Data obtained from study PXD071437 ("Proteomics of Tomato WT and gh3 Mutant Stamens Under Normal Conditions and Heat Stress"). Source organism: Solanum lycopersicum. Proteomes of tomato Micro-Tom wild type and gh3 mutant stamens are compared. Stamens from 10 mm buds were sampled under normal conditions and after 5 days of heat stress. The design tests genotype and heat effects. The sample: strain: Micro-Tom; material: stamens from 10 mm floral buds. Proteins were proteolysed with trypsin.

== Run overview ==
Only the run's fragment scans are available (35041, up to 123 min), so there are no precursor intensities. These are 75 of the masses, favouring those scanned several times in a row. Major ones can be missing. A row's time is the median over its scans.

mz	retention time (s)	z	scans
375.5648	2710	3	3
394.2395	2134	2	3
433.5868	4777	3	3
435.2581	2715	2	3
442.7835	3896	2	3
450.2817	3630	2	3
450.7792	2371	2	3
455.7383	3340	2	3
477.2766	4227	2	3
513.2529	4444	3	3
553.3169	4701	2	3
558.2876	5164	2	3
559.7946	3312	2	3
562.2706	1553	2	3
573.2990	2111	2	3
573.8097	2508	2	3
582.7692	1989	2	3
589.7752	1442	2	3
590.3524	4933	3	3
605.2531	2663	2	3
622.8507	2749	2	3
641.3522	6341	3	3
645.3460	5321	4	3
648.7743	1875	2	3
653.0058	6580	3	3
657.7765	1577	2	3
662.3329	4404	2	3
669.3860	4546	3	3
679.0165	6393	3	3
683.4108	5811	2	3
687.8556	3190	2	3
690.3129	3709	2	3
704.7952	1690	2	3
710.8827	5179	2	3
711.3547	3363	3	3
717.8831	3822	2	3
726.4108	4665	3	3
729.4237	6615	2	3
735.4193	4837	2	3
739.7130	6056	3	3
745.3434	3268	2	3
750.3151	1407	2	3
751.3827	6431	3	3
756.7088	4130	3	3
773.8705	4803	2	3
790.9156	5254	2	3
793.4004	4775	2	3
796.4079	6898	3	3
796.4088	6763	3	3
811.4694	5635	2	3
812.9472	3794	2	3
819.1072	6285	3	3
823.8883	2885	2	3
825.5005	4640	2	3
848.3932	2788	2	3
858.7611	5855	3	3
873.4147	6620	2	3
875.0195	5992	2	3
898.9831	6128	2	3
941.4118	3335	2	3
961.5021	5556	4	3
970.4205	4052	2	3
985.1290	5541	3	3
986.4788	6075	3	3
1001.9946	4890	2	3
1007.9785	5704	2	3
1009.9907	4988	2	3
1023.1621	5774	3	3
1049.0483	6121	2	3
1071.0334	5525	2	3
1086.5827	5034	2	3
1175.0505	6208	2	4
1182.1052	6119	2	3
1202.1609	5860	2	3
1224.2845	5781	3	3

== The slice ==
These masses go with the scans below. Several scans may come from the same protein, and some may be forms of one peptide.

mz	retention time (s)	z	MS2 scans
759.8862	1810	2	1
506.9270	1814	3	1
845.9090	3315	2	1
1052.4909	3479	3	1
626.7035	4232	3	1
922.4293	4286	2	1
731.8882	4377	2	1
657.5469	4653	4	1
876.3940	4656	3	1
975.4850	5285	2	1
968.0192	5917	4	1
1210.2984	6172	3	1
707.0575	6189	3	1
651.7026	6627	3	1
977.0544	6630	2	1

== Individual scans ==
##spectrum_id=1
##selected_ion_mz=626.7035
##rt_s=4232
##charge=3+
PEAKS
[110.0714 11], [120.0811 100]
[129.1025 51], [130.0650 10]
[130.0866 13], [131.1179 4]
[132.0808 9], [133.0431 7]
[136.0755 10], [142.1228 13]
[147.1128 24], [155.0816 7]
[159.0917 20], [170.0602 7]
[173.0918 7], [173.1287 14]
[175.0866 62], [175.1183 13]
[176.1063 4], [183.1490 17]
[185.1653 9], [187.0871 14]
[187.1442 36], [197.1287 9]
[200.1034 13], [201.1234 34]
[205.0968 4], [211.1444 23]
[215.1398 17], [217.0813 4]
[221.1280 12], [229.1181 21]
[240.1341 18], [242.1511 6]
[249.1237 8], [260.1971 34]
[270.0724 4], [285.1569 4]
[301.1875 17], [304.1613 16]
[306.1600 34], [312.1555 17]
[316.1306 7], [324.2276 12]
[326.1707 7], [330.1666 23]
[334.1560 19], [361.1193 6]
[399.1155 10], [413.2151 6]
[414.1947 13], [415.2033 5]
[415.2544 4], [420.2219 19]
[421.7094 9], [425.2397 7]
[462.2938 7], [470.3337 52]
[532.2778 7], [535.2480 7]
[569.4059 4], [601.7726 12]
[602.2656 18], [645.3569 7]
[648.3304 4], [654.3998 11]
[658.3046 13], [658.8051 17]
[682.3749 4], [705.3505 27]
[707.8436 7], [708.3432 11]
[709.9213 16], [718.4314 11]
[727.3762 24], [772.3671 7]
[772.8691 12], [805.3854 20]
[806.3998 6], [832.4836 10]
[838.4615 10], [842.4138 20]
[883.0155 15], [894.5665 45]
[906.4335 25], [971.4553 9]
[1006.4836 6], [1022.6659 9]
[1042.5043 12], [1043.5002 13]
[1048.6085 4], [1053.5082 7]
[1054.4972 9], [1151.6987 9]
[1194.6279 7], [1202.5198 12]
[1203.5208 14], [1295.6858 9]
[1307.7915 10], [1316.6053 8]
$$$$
Assignments: 147.1128: y1 +K, 260.1971: y2 +L, 187.1442: y3(2+) +I, 470.3337: y4 +P, 569.4059: y5 +V, 894.5665: y8 +PEV, 1022.6659: y9 +K, 1151.6987: y10 +E, 1307.7915: y12 +GV, 654.3998: y12(2+), 718.4314: y13(2+) +Q, 832.4836: y15(2+) +DI, 883.0155: y16(2+) +T, 215.1398: b2 +IT, 330.1666: b3 +D, 129.1025: y1-H2O, 130.0866: y1-NH3, 709.9213: y13-NH3(2+), 197.1287: b2-H2O, 312.1555: b3-H2O, 425.2397: b4-H2O, 285.1569: QGV internal, 324.2276: PIL internal, 326.1707: PEV internal
Peptide candidates: {"ITDIQGVEKPEVVPILK": 0.99}
From: Large ribosomal subunit protein bL21m (A0A3Q7FQQ6)
Probable second peptide in the scan: FWEVIC(+57.02)AEHGIDSTGR, charge 3, m/z 626.29; its peaks: 175.1183: y1, 334.1560: b2, 420.2219: y4, 535.2480: y5, 648.3304: y6, 705.3505: y7, 842.4138: y8, 971.4553: y9, 1202.5198: y11

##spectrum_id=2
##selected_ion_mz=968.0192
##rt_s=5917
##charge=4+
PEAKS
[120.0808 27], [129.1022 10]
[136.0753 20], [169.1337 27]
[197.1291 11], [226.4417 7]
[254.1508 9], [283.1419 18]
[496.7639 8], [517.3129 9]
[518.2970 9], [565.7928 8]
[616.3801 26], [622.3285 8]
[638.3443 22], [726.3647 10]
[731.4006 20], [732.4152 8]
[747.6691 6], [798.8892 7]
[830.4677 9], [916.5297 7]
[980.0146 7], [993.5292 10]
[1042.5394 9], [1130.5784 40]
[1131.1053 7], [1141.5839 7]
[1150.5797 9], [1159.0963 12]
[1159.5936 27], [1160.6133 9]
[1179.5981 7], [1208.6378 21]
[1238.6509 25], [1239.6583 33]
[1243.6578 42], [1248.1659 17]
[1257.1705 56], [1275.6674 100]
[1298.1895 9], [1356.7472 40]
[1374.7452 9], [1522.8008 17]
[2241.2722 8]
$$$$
Assignments: 517.3129: y5, 616.3801: y6 +V, 731.4006: y7 +D, 830.4677: y8 +V, 993.5292: y9 +Y, 1275.6674: y12 +PGQ, 638.3443: y12(2+), 1374.7452: y13 +V, 980.0146: y18(2+), 1159.0963: y22(2+), 1208.6378: y23(2+) +V, 1257.1705: y24(2+) +P, 518.2970: b4, 1130.5784: b10, 565.7928: b10(2+), 1243.6578: b11 +L, 622.3285: b11(2+), 1356.7472: b12 +L, 1248.1659: b23(2+), 1160.6133: y11-H2O, 1150.5797: y22-NH3(2+), 1239.6583: b23-NH3(2+), 169.1337: PV-CO internal, 197.1291: PV internal, 254.1508: PVG internal, 283.1419: PGQ internal, 120.0808: imm(F), 136.0753: imm(Y), 1159.5936: y22(2+) M+1
Peptide candidates: {"LKEFPVTEDALLPVGTSISVNHFVPGQYVDVAGITR": 0.90}
From: Large ribosomal subunit protein uL3m (LOC101262501, A0A3Q7FUX8)

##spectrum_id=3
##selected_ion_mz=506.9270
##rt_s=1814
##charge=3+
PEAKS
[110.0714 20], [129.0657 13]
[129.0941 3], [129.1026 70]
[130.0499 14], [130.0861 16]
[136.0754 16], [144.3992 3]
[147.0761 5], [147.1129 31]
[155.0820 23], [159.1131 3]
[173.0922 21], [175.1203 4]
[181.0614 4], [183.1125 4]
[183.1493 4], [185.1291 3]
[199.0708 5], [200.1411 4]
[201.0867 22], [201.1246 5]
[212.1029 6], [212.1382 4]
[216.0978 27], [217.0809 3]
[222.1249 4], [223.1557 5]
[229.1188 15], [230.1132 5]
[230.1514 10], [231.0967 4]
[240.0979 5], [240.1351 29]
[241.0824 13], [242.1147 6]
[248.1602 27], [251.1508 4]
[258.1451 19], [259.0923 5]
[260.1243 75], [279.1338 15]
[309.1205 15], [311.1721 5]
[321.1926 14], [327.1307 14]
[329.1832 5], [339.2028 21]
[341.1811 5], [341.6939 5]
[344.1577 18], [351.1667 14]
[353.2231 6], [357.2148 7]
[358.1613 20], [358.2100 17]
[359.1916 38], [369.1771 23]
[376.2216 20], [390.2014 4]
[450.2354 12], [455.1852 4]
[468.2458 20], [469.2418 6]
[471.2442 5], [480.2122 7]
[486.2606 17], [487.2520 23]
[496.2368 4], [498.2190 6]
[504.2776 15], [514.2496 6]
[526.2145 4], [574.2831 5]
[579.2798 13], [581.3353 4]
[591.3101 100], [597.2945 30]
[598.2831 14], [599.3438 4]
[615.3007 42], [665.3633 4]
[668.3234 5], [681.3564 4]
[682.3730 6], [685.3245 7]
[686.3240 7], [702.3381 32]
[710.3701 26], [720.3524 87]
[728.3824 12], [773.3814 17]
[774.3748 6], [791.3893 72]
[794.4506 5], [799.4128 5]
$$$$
Assignments: 147.1129: y1 +K, 248.1602: y2 +T, 376.2216: y3 +Q, 504.2776: y4 +Q, 591.3101: y5 +S, 720.3524: y6 +E, 791.3893: y7 +A, 258.1451: b2 +EK, 357.2148: b3 +V, 486.2606: b4 +E, 615.3007: b5 +E, 728.3824: b6 +I, 799.4128: b7 +A, 129.1026: y1-H2O, 130.0861: y1-NH3, 358.2100: y3-H2O, 359.1916: y3-NH3, 487.2520: y4-NH3, 574.2831: y5-NH3, 702.3381: y6-H2O, 773.3814: y7-H2O, 240.1351: b2-H2O, 339.2028: b3-H2O, 468.2458: b4-H2O, 710.3701: b6-H2O, 230.1514: a2, 173.0922: AE-CO internal, 185.1291: IA internal, 199.0708: ES-H2O internal, 201.0867: AE internal, 201.1246: VE-CO internal, 212.1029: QT-H2O internal, 216.0978: SQ internal, 217.0809: ES internal, 229.1188: VE internal, 230.1132: QT internal, 231.0967: EE-CO internal, 241.0824: EE-H2O internal, 259.0923: EE internal, 344.1577: SQQ internal, 358.1613: VEE internal, 471.2442: VEEI internal
Peptide candidates: {"EKVEEIAESQQTK": 0.99}
From: Ran binding protein-1 (RanBP1, Q94K24)

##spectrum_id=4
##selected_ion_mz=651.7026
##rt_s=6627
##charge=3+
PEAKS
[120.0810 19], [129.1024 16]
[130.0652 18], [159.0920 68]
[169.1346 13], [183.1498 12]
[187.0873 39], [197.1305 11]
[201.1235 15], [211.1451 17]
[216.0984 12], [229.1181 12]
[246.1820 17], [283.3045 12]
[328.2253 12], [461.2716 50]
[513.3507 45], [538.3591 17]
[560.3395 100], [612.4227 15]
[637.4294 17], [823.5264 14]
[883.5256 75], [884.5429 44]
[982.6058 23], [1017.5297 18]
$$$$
Assignments: 246.1820: y2 +VK, 461.2716: y4 +SQ, 560.3395: y5 +V, 1017.5297: y9, 197.1305: b2 +VP, 637.4294: b6, 129.1024: y1-H2O, 169.1346: a2, 183.1498: PI-CO internal, 201.1235: LD-CO internal, 211.1451: PI internal, 216.0984: SQ internal, 229.1181: LD internal, 328.2253: ITI internal, 538.3591: PITIL internal, 159.0920: imm(W)
Peptide candidates: {"VPITILWLDDNIVSQVK": 0.90}
From: Large ribosomal subunit protein uL3m (LOC101262501, A0A3Q7FUX8)

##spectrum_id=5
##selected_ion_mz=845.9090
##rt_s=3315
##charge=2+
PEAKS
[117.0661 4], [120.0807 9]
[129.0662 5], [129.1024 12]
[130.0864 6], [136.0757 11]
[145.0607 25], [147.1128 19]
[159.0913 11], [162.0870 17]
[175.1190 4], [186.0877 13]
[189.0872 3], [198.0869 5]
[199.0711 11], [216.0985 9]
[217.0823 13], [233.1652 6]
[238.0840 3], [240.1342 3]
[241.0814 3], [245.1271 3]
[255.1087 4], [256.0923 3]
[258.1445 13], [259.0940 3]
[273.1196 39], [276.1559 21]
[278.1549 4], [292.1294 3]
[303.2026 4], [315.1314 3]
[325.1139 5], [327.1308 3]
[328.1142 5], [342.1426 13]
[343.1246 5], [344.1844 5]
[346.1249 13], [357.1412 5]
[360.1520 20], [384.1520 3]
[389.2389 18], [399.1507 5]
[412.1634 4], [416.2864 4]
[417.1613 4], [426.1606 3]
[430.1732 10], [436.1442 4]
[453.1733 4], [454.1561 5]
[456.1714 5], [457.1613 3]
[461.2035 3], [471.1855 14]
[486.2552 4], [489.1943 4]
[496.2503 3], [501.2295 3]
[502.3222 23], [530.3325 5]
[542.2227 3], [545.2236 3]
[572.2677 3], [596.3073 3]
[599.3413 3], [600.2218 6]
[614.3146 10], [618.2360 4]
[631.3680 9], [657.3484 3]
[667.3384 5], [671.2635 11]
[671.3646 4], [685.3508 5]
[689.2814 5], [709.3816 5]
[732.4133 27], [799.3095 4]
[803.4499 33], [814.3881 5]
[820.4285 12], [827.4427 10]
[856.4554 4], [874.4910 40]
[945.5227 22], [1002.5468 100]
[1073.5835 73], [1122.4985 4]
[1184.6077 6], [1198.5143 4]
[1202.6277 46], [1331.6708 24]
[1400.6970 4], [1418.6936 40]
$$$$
Assignments: 147.1128: y1 +K, 276.1559: y2 +E, 389.2389: y3 +I, 502.3222: y4 +L, 631.3680: y5 +E, 732.4133: y6 +T, 803.4499: y7 +A, 874.4910: y8 +A, 945.5227: y9 +A, 1002.5468: y10 +G, 1073.5835: y11 +A, 1202.6277: y12 +E, 1331.6708: y13 +E, 1418.6936: y14 +S, 145.0607: b2 +SG, 273.1196: b3 +Q, 360.1520: b4 +S, 489.1943: b5 +E, 618.2360: b6 +E, 129.1024: y1-H2O, 130.0864: y1-NH3, 258.1445: y2-H2O, 1184.6077: y12-H2O, 1400.6970: y14-H2O, 255.1087: b3-H2O, 256.0923: b3-NH3, 342.1426: b4-H2O, 343.1246: b4-NH3, 471.1855: b5-H2O, 600.2218: b6-H2O, 671.2635: b7-H2O, 117.0661: a2, 245.1271: a3, 129.0662: AG internal, 186.0877: GQ internal, 189.0872: SE-CO internal, 198.0869: QS-H2O internal, 199.0711: SE-H2O internal, 216.0985: QS internal, 217.0823: SE internal, 241.0814: EE-H2O internal, 259.0940: EE internal, 328.1142: SEE-H2O internal, 344.1844: TEL internal, 346.1249: SEE internal, 417.1613: SEEA internal
Peptide candidates: {"SGQSEEAGAAATELIEK": 0.99}
From: Ran binding protein-1 (RanBP1, Q94K24)

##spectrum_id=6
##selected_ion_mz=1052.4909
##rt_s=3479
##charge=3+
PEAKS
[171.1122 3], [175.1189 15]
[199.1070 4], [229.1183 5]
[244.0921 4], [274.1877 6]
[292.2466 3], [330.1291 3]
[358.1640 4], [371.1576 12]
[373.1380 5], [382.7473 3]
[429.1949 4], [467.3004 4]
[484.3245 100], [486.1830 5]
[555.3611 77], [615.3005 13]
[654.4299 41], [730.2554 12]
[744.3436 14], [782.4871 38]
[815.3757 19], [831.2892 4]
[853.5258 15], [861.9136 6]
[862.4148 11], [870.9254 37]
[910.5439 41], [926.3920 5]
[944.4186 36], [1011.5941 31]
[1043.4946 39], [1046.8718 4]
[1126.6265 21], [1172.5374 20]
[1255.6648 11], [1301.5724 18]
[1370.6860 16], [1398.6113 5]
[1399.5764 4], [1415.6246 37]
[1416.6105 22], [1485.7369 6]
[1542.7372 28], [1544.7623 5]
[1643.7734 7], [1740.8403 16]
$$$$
Assignments: 175.1189: y1 +R, 274.1877: y2 +V, 484.3245: y4 +PI, 555.3611: y5 +A, 654.4299: y6 +V, 782.4871: y7 +Q, 853.5258: y8 +A, 910.5439: y9 +G, 1011.5941: y10 +T, 1126.6265: y11 +D, 1255.6648: y12 +E, 1370.6860: y13 +D, 1542.7372: y15 +GD, 1643.7734: y16 +T, 1740.8403: y17 +P, 870.9254: y17(2+), 615.3005: b5, 744.3436: b6 +E, 815.3757: b7 +A, 944.4186: b8 +E, 1043.4946: b9 +V, 1172.5374: b10 +E, 1301.5724: b11 +E, 1415.6246: b12 +N, 467.3004: y4-NH3, 861.9136: y17-H2O(2+), 862.4148: y17-NH3(2+), 171.1122: VA internal, 199.1070: PT internal, 229.1183: EV internal, 244.0921: EN internal, 330.1291: EAE internal, 358.1640: EEV internal, 371.1576: PTGD internal, 373.1380: EEN internal, 429.1949: EVEA internal, 486.1830: PTGDD internal
Peptide candidates: {"KEEEVEAEVEENPTGDDEDTGAQVAPIVR": 0.99}
From: Ran binding protein-1 (RanBP1, Q94K24)

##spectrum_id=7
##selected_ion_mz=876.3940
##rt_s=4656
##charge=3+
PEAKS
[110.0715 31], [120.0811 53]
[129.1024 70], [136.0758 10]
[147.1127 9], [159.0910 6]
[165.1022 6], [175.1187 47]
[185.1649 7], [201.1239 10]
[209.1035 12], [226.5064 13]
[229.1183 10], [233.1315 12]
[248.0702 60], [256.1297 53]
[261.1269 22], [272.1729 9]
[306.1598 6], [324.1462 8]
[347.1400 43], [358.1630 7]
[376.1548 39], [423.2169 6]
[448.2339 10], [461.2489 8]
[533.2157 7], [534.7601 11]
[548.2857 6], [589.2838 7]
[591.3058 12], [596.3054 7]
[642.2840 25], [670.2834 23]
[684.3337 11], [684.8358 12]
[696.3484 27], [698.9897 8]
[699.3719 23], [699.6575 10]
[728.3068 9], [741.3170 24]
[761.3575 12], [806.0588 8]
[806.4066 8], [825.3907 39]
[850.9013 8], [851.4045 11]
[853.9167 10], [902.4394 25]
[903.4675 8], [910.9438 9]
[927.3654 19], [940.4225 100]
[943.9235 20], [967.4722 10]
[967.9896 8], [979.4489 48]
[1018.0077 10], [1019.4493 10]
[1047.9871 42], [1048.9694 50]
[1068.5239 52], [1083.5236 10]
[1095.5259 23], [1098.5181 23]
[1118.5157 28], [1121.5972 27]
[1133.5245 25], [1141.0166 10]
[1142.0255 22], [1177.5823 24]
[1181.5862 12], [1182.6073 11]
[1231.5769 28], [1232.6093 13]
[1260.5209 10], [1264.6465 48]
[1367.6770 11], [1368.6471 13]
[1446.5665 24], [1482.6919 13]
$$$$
Assignments: 175.1187: y1 +R, 448.2339: y3 +C(+57.02)I, 696.3484: y5 +TF, 825.3907: y6 +E, 940.4225: y7 +D, 1068.5239: y8 +K, 534.7601: y8(2+), 1181.5862: y9 +L, 591.3058: y9(2+), 1367.6770: y11 +GE, 684.3337: y11(2+), 1482.6919: y12 +D, 850.9013: y14(2+) +FA, 943.9235: y16(2+) +AD, 979.4489: y17(2+) +A, 1047.9871: y18(2+) +H, 1141.0166: y19(2+) +W, 248.0702: b2 +SC(+57.02), 347.1400: b3 +V, 533.2157: b4 +W, 670.2834: b5 +H, 741.3170: b6 +A, 927.3654: b8 +AD, 1260.5209: b11 +FAD, 1446.5665: b13 +GE, 642.2840: a5, 209.1035: HA internal, 324.1462: WH internal, 423.2169: VWH internal, 110.0715: imm(H), 120.0811: imm(F), 159.0910: imm(W), 684.8358: y11(2+) M+1, 851.4045: y14(2+) M+1
Peptide candidates: {"SC(+57.02)VWHAADFADGELKDETFC(+57.02)IR": 0.99}
From: Ran binding protein-1 (RanBP1, Q94K24)

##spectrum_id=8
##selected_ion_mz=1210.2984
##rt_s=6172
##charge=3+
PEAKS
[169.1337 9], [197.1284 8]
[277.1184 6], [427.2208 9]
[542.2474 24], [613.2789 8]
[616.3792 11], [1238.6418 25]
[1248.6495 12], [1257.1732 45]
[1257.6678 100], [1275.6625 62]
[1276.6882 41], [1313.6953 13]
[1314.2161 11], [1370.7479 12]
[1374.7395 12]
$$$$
Assignments: 616.3792: y6, 1275.6625: y12, 1374.7395: y13 +V, 1257.1732: y24(2+), 1313.6953: y25(2+) +L, 277.1184: b2 +EF, 1257.6678: y12-H2O, 1248.6495: y24-NH3(2+), 169.1337: PV-CO internal, 197.1284: PV internal, 427.2208: PVTE internal, 542.2474: PVTED internal, 613.2789: PVTEDA internal
Peptide candidates: {"EFPVTEDALLPVGTSISVNHFVPGQYVDVAGITR selected as M+1": 0.60}
From: Large ribosomal subunit protein uL3m (LOC101262501, A0A3Q7FUX8), if the peptide is right

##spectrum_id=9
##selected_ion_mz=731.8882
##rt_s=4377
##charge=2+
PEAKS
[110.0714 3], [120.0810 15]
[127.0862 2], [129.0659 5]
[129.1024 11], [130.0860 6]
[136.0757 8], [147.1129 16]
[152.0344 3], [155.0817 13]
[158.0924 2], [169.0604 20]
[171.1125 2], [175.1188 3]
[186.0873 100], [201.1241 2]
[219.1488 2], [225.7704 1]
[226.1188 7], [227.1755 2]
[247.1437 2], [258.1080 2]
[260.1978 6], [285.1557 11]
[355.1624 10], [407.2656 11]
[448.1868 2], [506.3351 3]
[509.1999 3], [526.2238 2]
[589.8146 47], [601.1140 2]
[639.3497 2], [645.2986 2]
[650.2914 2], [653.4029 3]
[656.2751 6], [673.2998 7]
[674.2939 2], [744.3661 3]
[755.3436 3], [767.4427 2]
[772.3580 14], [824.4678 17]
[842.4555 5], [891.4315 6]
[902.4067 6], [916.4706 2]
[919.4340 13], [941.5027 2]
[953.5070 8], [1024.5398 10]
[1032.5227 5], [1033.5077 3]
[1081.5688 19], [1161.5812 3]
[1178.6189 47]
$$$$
Assignments: 147.1129: y1 +K, 260.1978: y2 +I, 407.2656: y3 +F, 506.3351: y4 +V, 653.4029: y5 +F, 767.4427: y6 +N, 824.4678: y7 +G, 953.5070: y8 +E, 1024.5398: y9 +A, 1081.5688: y10 +G, 1178.6189: y11 +P, 589.8146: y11(2+), 639.3497: y12(2+) +V, 186.0873: b2 +GQ, 285.1557: b3 +V, 129.1024: y1-H2O, 130.0860: y1-NH3, 169.0604: b2-NH3, 158.0924: a2, 127.0862: PG-CO internal, 129.0659: GA internal, 155.0817: PG internal, 219.1488: FV-CO internal, 226.1188: PGA internal, 247.1437: FV internal, 258.1080: GAE internal, 355.1624: PGAE internal, 526.2238: PGAEGN internal, 120.0810: imm(F)
Peptide candidates: {"GQVPGAEGNFVFIK": 0.99}
From: Large ribosomal subunit protein uL3m (LOC101262501, A0A3Q7FUX8)

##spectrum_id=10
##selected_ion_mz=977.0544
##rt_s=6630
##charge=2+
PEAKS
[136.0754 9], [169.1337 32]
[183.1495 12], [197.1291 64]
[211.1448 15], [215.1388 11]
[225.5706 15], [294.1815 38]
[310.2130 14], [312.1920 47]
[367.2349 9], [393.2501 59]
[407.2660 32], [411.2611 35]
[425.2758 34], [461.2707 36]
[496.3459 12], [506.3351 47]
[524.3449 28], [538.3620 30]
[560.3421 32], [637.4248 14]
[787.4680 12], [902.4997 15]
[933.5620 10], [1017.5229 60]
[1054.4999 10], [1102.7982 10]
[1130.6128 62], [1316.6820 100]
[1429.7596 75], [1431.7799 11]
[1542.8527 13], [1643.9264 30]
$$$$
The same neutral mass as scan 4, at another charge and at about the same time. Shared peaks include scan 4's b2, b6, y4, y5 and y9.
Assignments: 461.2707: y4, 560.3421: y5 +V, 787.4680: y7 +NI, 902.4997: y8 +D, 1017.5229: y9 +D, 1130.6128: y10 +L, 1316.6820: y11 +W, 1429.7596: y12 +L, 1542.8527: y13 +I, 197.1291: b2 +VP, 310.2130: b3 +I, 411.2611: b4 +T, 524.3449: b5 +I, 637.4248: b6 +L, 393.2501: b4-H2O, 506.3351: b5-H2O, 169.1337: a2, 183.1495: PI-CO internal, 211.1448: PI internal, 215.1388: IT internal, 294.1815: PIT-H2O internal, 312.1920: PIT internal, 425.2758: PITI internal, 538.3620: PITIL internal
Peptide candidates: {"VPITILWLDDNIVSQVK": 0.99}
From: Large ribosomal subunit protein uL3m (LOC101262501, A0A3Q7FUX8)

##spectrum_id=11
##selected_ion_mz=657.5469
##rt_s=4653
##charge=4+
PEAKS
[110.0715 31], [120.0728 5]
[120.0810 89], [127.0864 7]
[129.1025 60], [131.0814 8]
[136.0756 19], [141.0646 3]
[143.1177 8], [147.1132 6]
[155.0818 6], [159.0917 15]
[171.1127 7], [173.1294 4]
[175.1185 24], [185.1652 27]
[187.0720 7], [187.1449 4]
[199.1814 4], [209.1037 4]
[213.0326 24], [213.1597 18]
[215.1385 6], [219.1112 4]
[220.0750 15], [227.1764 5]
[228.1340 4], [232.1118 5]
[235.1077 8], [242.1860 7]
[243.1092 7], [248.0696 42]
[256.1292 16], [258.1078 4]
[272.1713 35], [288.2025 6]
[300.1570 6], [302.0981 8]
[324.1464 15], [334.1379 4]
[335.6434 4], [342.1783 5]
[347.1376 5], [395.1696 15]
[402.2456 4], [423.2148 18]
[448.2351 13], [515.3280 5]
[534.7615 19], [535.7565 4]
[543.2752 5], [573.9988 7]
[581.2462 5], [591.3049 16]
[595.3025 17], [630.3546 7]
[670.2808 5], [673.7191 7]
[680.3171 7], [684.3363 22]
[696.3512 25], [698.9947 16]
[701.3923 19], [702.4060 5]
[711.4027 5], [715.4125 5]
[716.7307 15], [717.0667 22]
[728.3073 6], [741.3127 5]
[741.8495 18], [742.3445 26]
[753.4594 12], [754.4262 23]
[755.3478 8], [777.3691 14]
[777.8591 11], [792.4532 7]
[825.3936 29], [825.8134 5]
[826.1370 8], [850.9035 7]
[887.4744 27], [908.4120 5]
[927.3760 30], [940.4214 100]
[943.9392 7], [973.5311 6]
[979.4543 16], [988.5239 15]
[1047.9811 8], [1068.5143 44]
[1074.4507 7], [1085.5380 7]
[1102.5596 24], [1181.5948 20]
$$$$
Same neutral mass as scan 7, at another charge and at about the same time. Shared peaks include scan 7's y8(2+), y9, y9(2+), y11(2+), y14(2+), y16(2+), y17(2+) and y18(2+).
Assignments: 175.1185: y1 +R, 288.2025: y2 +I, 448.2351: y3 +C(+57.02), 595.3025: y4 +F, 696.3512: y5 +T, 825.3936: y6 +E, 940.4214: y7 +D, 1068.5143: y8 +K, 534.7615: y8(2+), 1181.5948: y9 +L, 591.3049: y9(2+), 684.3363: y11(2+) +GE, 741.8495: y12(2+) +D, 777.3691: y13(2+) +A, 850.9035: y14(2+) +F, 908.4120: y15(2+) +D, 943.9392: y16(2+) +A, 979.4543: y17(2+) +A, 1047.9811: y18(2+) +H, 698.9947: y18(3+), 248.0696: b2 +SC(+57.02), 347.1376: b3 +V, 670.2808: b5 +WH, 335.6434: b5(2+), 741.3127: b6 +A, 927.3760: b8 +AD, 1074.4507: b9 +F, 220.0750: a2, 187.0720: AD internal, 209.1037: HA internal, 219.1112: FA internal, 242.1860: LK internal, 258.1078: AAD internal, 300.1570: GEL internal, 302.0981: DGE internal, 324.1464: WH internal, 334.1379: ADF internal, 395.1696: HAAD internal, 423.2148: VWH internal, 110.0715: imm(H), 120.0810: imm(F), 159.0917: imm(W), 742.3445: y12(2+) M+1
Peptide candidates: {"SC(+57.02)VWHAADFADGELKDETFC(+57.02)IR": 0.99}
From: Ran binding protein-1 (RanBP1, Q94K24)

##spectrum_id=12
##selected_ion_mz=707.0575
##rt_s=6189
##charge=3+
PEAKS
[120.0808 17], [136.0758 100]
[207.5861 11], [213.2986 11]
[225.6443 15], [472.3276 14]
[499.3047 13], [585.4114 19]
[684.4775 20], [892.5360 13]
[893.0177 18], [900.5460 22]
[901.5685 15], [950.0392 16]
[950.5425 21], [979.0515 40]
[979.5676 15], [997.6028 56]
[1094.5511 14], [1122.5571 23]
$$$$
Assignments: 472.3276: y4, 585.4114: y5 +L, 684.4775: y6 +V, 900.5460: y8 +SE, 997.6028: y9 +P, 499.3047: y9(2+), 892.5360: y16(2+), 950.0392: y17(2+) +D, 1122.5571: b10, 136.0758: imm(Y), 950.5425: y17(2+) M+1
Peptide candidates: {"YGDGYSRPLLPSEVLAILR": 0.90}
From: DNA-directed RNA polymerase subunit (A0A3Q7ELX1)

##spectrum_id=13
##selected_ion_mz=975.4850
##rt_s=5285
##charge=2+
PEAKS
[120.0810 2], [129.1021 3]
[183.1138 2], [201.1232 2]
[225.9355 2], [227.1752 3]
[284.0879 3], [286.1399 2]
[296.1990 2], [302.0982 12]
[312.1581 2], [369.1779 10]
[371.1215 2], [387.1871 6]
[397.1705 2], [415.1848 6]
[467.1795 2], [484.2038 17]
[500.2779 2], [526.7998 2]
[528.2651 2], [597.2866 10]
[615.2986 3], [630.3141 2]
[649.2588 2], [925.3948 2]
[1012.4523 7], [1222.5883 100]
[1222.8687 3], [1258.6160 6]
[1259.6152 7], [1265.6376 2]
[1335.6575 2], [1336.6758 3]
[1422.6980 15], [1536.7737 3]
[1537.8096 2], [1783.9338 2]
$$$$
Assignments: 1012.4523: y9, 1222.5883: y11 +PL, 1422.6980: y13 +SI, 302.0982: b3 +EGD, 415.1848: b4 +I, 528.2651: b5 +L, 615.2986: b6 +S, 284.0879: b3-H2O, 397.1705: b4-H2O, 597.2866: b6-H2O, 387.1871: a4, 183.1138: LS-H2O internal, 201.1232: LS internal, 227.1752: IL internal, 286.1399: GDI internal, 120.0810: imm(F)
Peptide candidates: {"EGDILSIPLSAC(+57.02)TSSFPR": 0.90}
From: LysM domain-containing protein (LOC101245017, A0A3Q7ISH1)

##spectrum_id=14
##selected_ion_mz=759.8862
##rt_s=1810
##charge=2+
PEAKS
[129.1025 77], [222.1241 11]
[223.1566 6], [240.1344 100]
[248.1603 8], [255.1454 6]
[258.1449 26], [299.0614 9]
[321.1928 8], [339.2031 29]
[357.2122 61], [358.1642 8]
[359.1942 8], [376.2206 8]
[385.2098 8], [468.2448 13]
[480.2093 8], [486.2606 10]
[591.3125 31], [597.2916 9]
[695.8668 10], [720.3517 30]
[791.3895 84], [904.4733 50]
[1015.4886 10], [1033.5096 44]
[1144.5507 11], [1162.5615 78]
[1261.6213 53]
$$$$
Same neutral mass as scan 3, at another charge and at about the same time. The peaks in common include that scan's b2, b3, b4, y2, y3, y5, y6 and y7.
Assignments: 248.1603: y2 +TK, 376.2206: y3 +Q, 591.3125: y5 +SQ, 720.3517: y6 +E, 791.3895: y7 +A, 904.4733: y8 +I, 1033.5096: y9 +E, 1162.5615: y10 +E, 1261.6213: y11 +V, 258.1449: b2 +EK, 357.2122: b3 +V, 486.2606: b4 +E, 1015.4886: b9, 129.1025: y1-H2O, 359.1942: y3-NH3, 1144.5507: y10-H2O, 240.1344: b2-H2O, 339.2031: b3-H2O, 468.2448: b4-H2O, 597.2916: b5-H2O
Peptide candidates: {"EKVEEIAESQQTK": 0.99}
From: Ran binding protein-1 (RanBP1, Q94K24)

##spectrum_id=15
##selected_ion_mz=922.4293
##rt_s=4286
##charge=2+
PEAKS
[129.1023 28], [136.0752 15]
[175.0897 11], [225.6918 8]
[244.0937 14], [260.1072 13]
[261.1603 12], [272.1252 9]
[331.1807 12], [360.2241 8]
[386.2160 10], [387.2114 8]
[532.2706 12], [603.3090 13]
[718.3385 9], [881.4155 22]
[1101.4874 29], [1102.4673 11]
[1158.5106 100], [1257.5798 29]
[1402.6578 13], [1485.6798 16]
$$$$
Assignments: 360.2241: y3 +NVK, 532.2706: y5 +GD, 603.3090: y6 +A, 718.3385: y7 +D, 1101.4874: y10 +GYY, 1158.5106: y11 +G, 1257.5798: y12 +V, 1485.6798: y14 +DL, 260.1072: b3 +AMG, 129.1023: y1-H2O, 175.0897: a2, 244.0937: DAG internal, 272.1252: GVD internal, 136.0752: imm(Y)
Peptide candidates: {"AMGVDLVGGYYDAGDNVK": 0.99}
From: Endoglucanase (cellulase, Q42875)

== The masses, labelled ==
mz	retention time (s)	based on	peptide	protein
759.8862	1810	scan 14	EKVEEIAESQQTK	RanBP1
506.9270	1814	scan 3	EKVEEIAESQQTK	RanBP1
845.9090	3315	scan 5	SGQSEEAGAAATELIEK	RanBP1
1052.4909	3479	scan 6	KEEEVEAEVEENPTGDDEDTGAQVAPIVR	RanBP1
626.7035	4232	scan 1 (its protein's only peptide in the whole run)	ITDIQGVEKPEVVPILK	Large ribosomal subunit protein bL21m (A0A3Q7FQQ6) (rests on one peptide)
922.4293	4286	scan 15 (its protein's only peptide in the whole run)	AMGVDLVGGYYDAGDNVK	cellulase (rests on one peptide)
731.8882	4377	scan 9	GQVPGAEGNFVFIK	Large ribosomal subunit protein uL3m (A0A3Q7FUX8)
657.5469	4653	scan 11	SC(+57.02)VWHAADFADGELKDETFC(+57.02)IR	RanBP1
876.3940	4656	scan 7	SC(+57.02)VWHAADFADGELKDETFC(+57.02)IR	RanBP1
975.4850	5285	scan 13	EGDILSIPLSAC(+57.02)TSSFPR	LysM domain-containing protein (A0A3Q7ISH1)
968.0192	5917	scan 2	LKEFPVTEDALLPVGTSISVNHFVPGQYVDVAGITR	Large ribosomal subunit protein uL3m (A0A3Q7FUX8)
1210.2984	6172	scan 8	EFPVTEDALLPVGTSISVNHFVPGQYVDVAGITR selected as M+1 (uncertain)	Large ribosomal subunit protein uL3m (A0A3Q7FUX8), if the peptide is right
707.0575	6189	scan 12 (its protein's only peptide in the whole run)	YGDGYSRPLLPSEVLAILR	DNA-directed RNA polymerase subunit (A0A3Q7ELX1) (rests on one peptide)
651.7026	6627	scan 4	VPITILWLDDNIVSQVK	Large ribosomal subunit protein uL3m (A0A3Q7FUX8)
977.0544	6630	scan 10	VPITILWLDDNIVSQVK	Large ribosomal subunit protein uL3m (A0A3Q7FUX8)

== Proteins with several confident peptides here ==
- Scans 2, 4, 9 and 10: 3 peptides of Large ribosomal subunit protein uL3m (LOC101262501, A0A3Q7FUX8). These scans cover residues 77-93, 134-169 and 246-259 of its 304 residues. Scan 8 may belong here too.
- Scans 3, 5, 6, 7, 11 and 14: 4 peptides of Ran binding protein-1 (RanBP1, Q94K24). These scans cover residues 13-41, 126-147 and 159-188 of its 224 residues.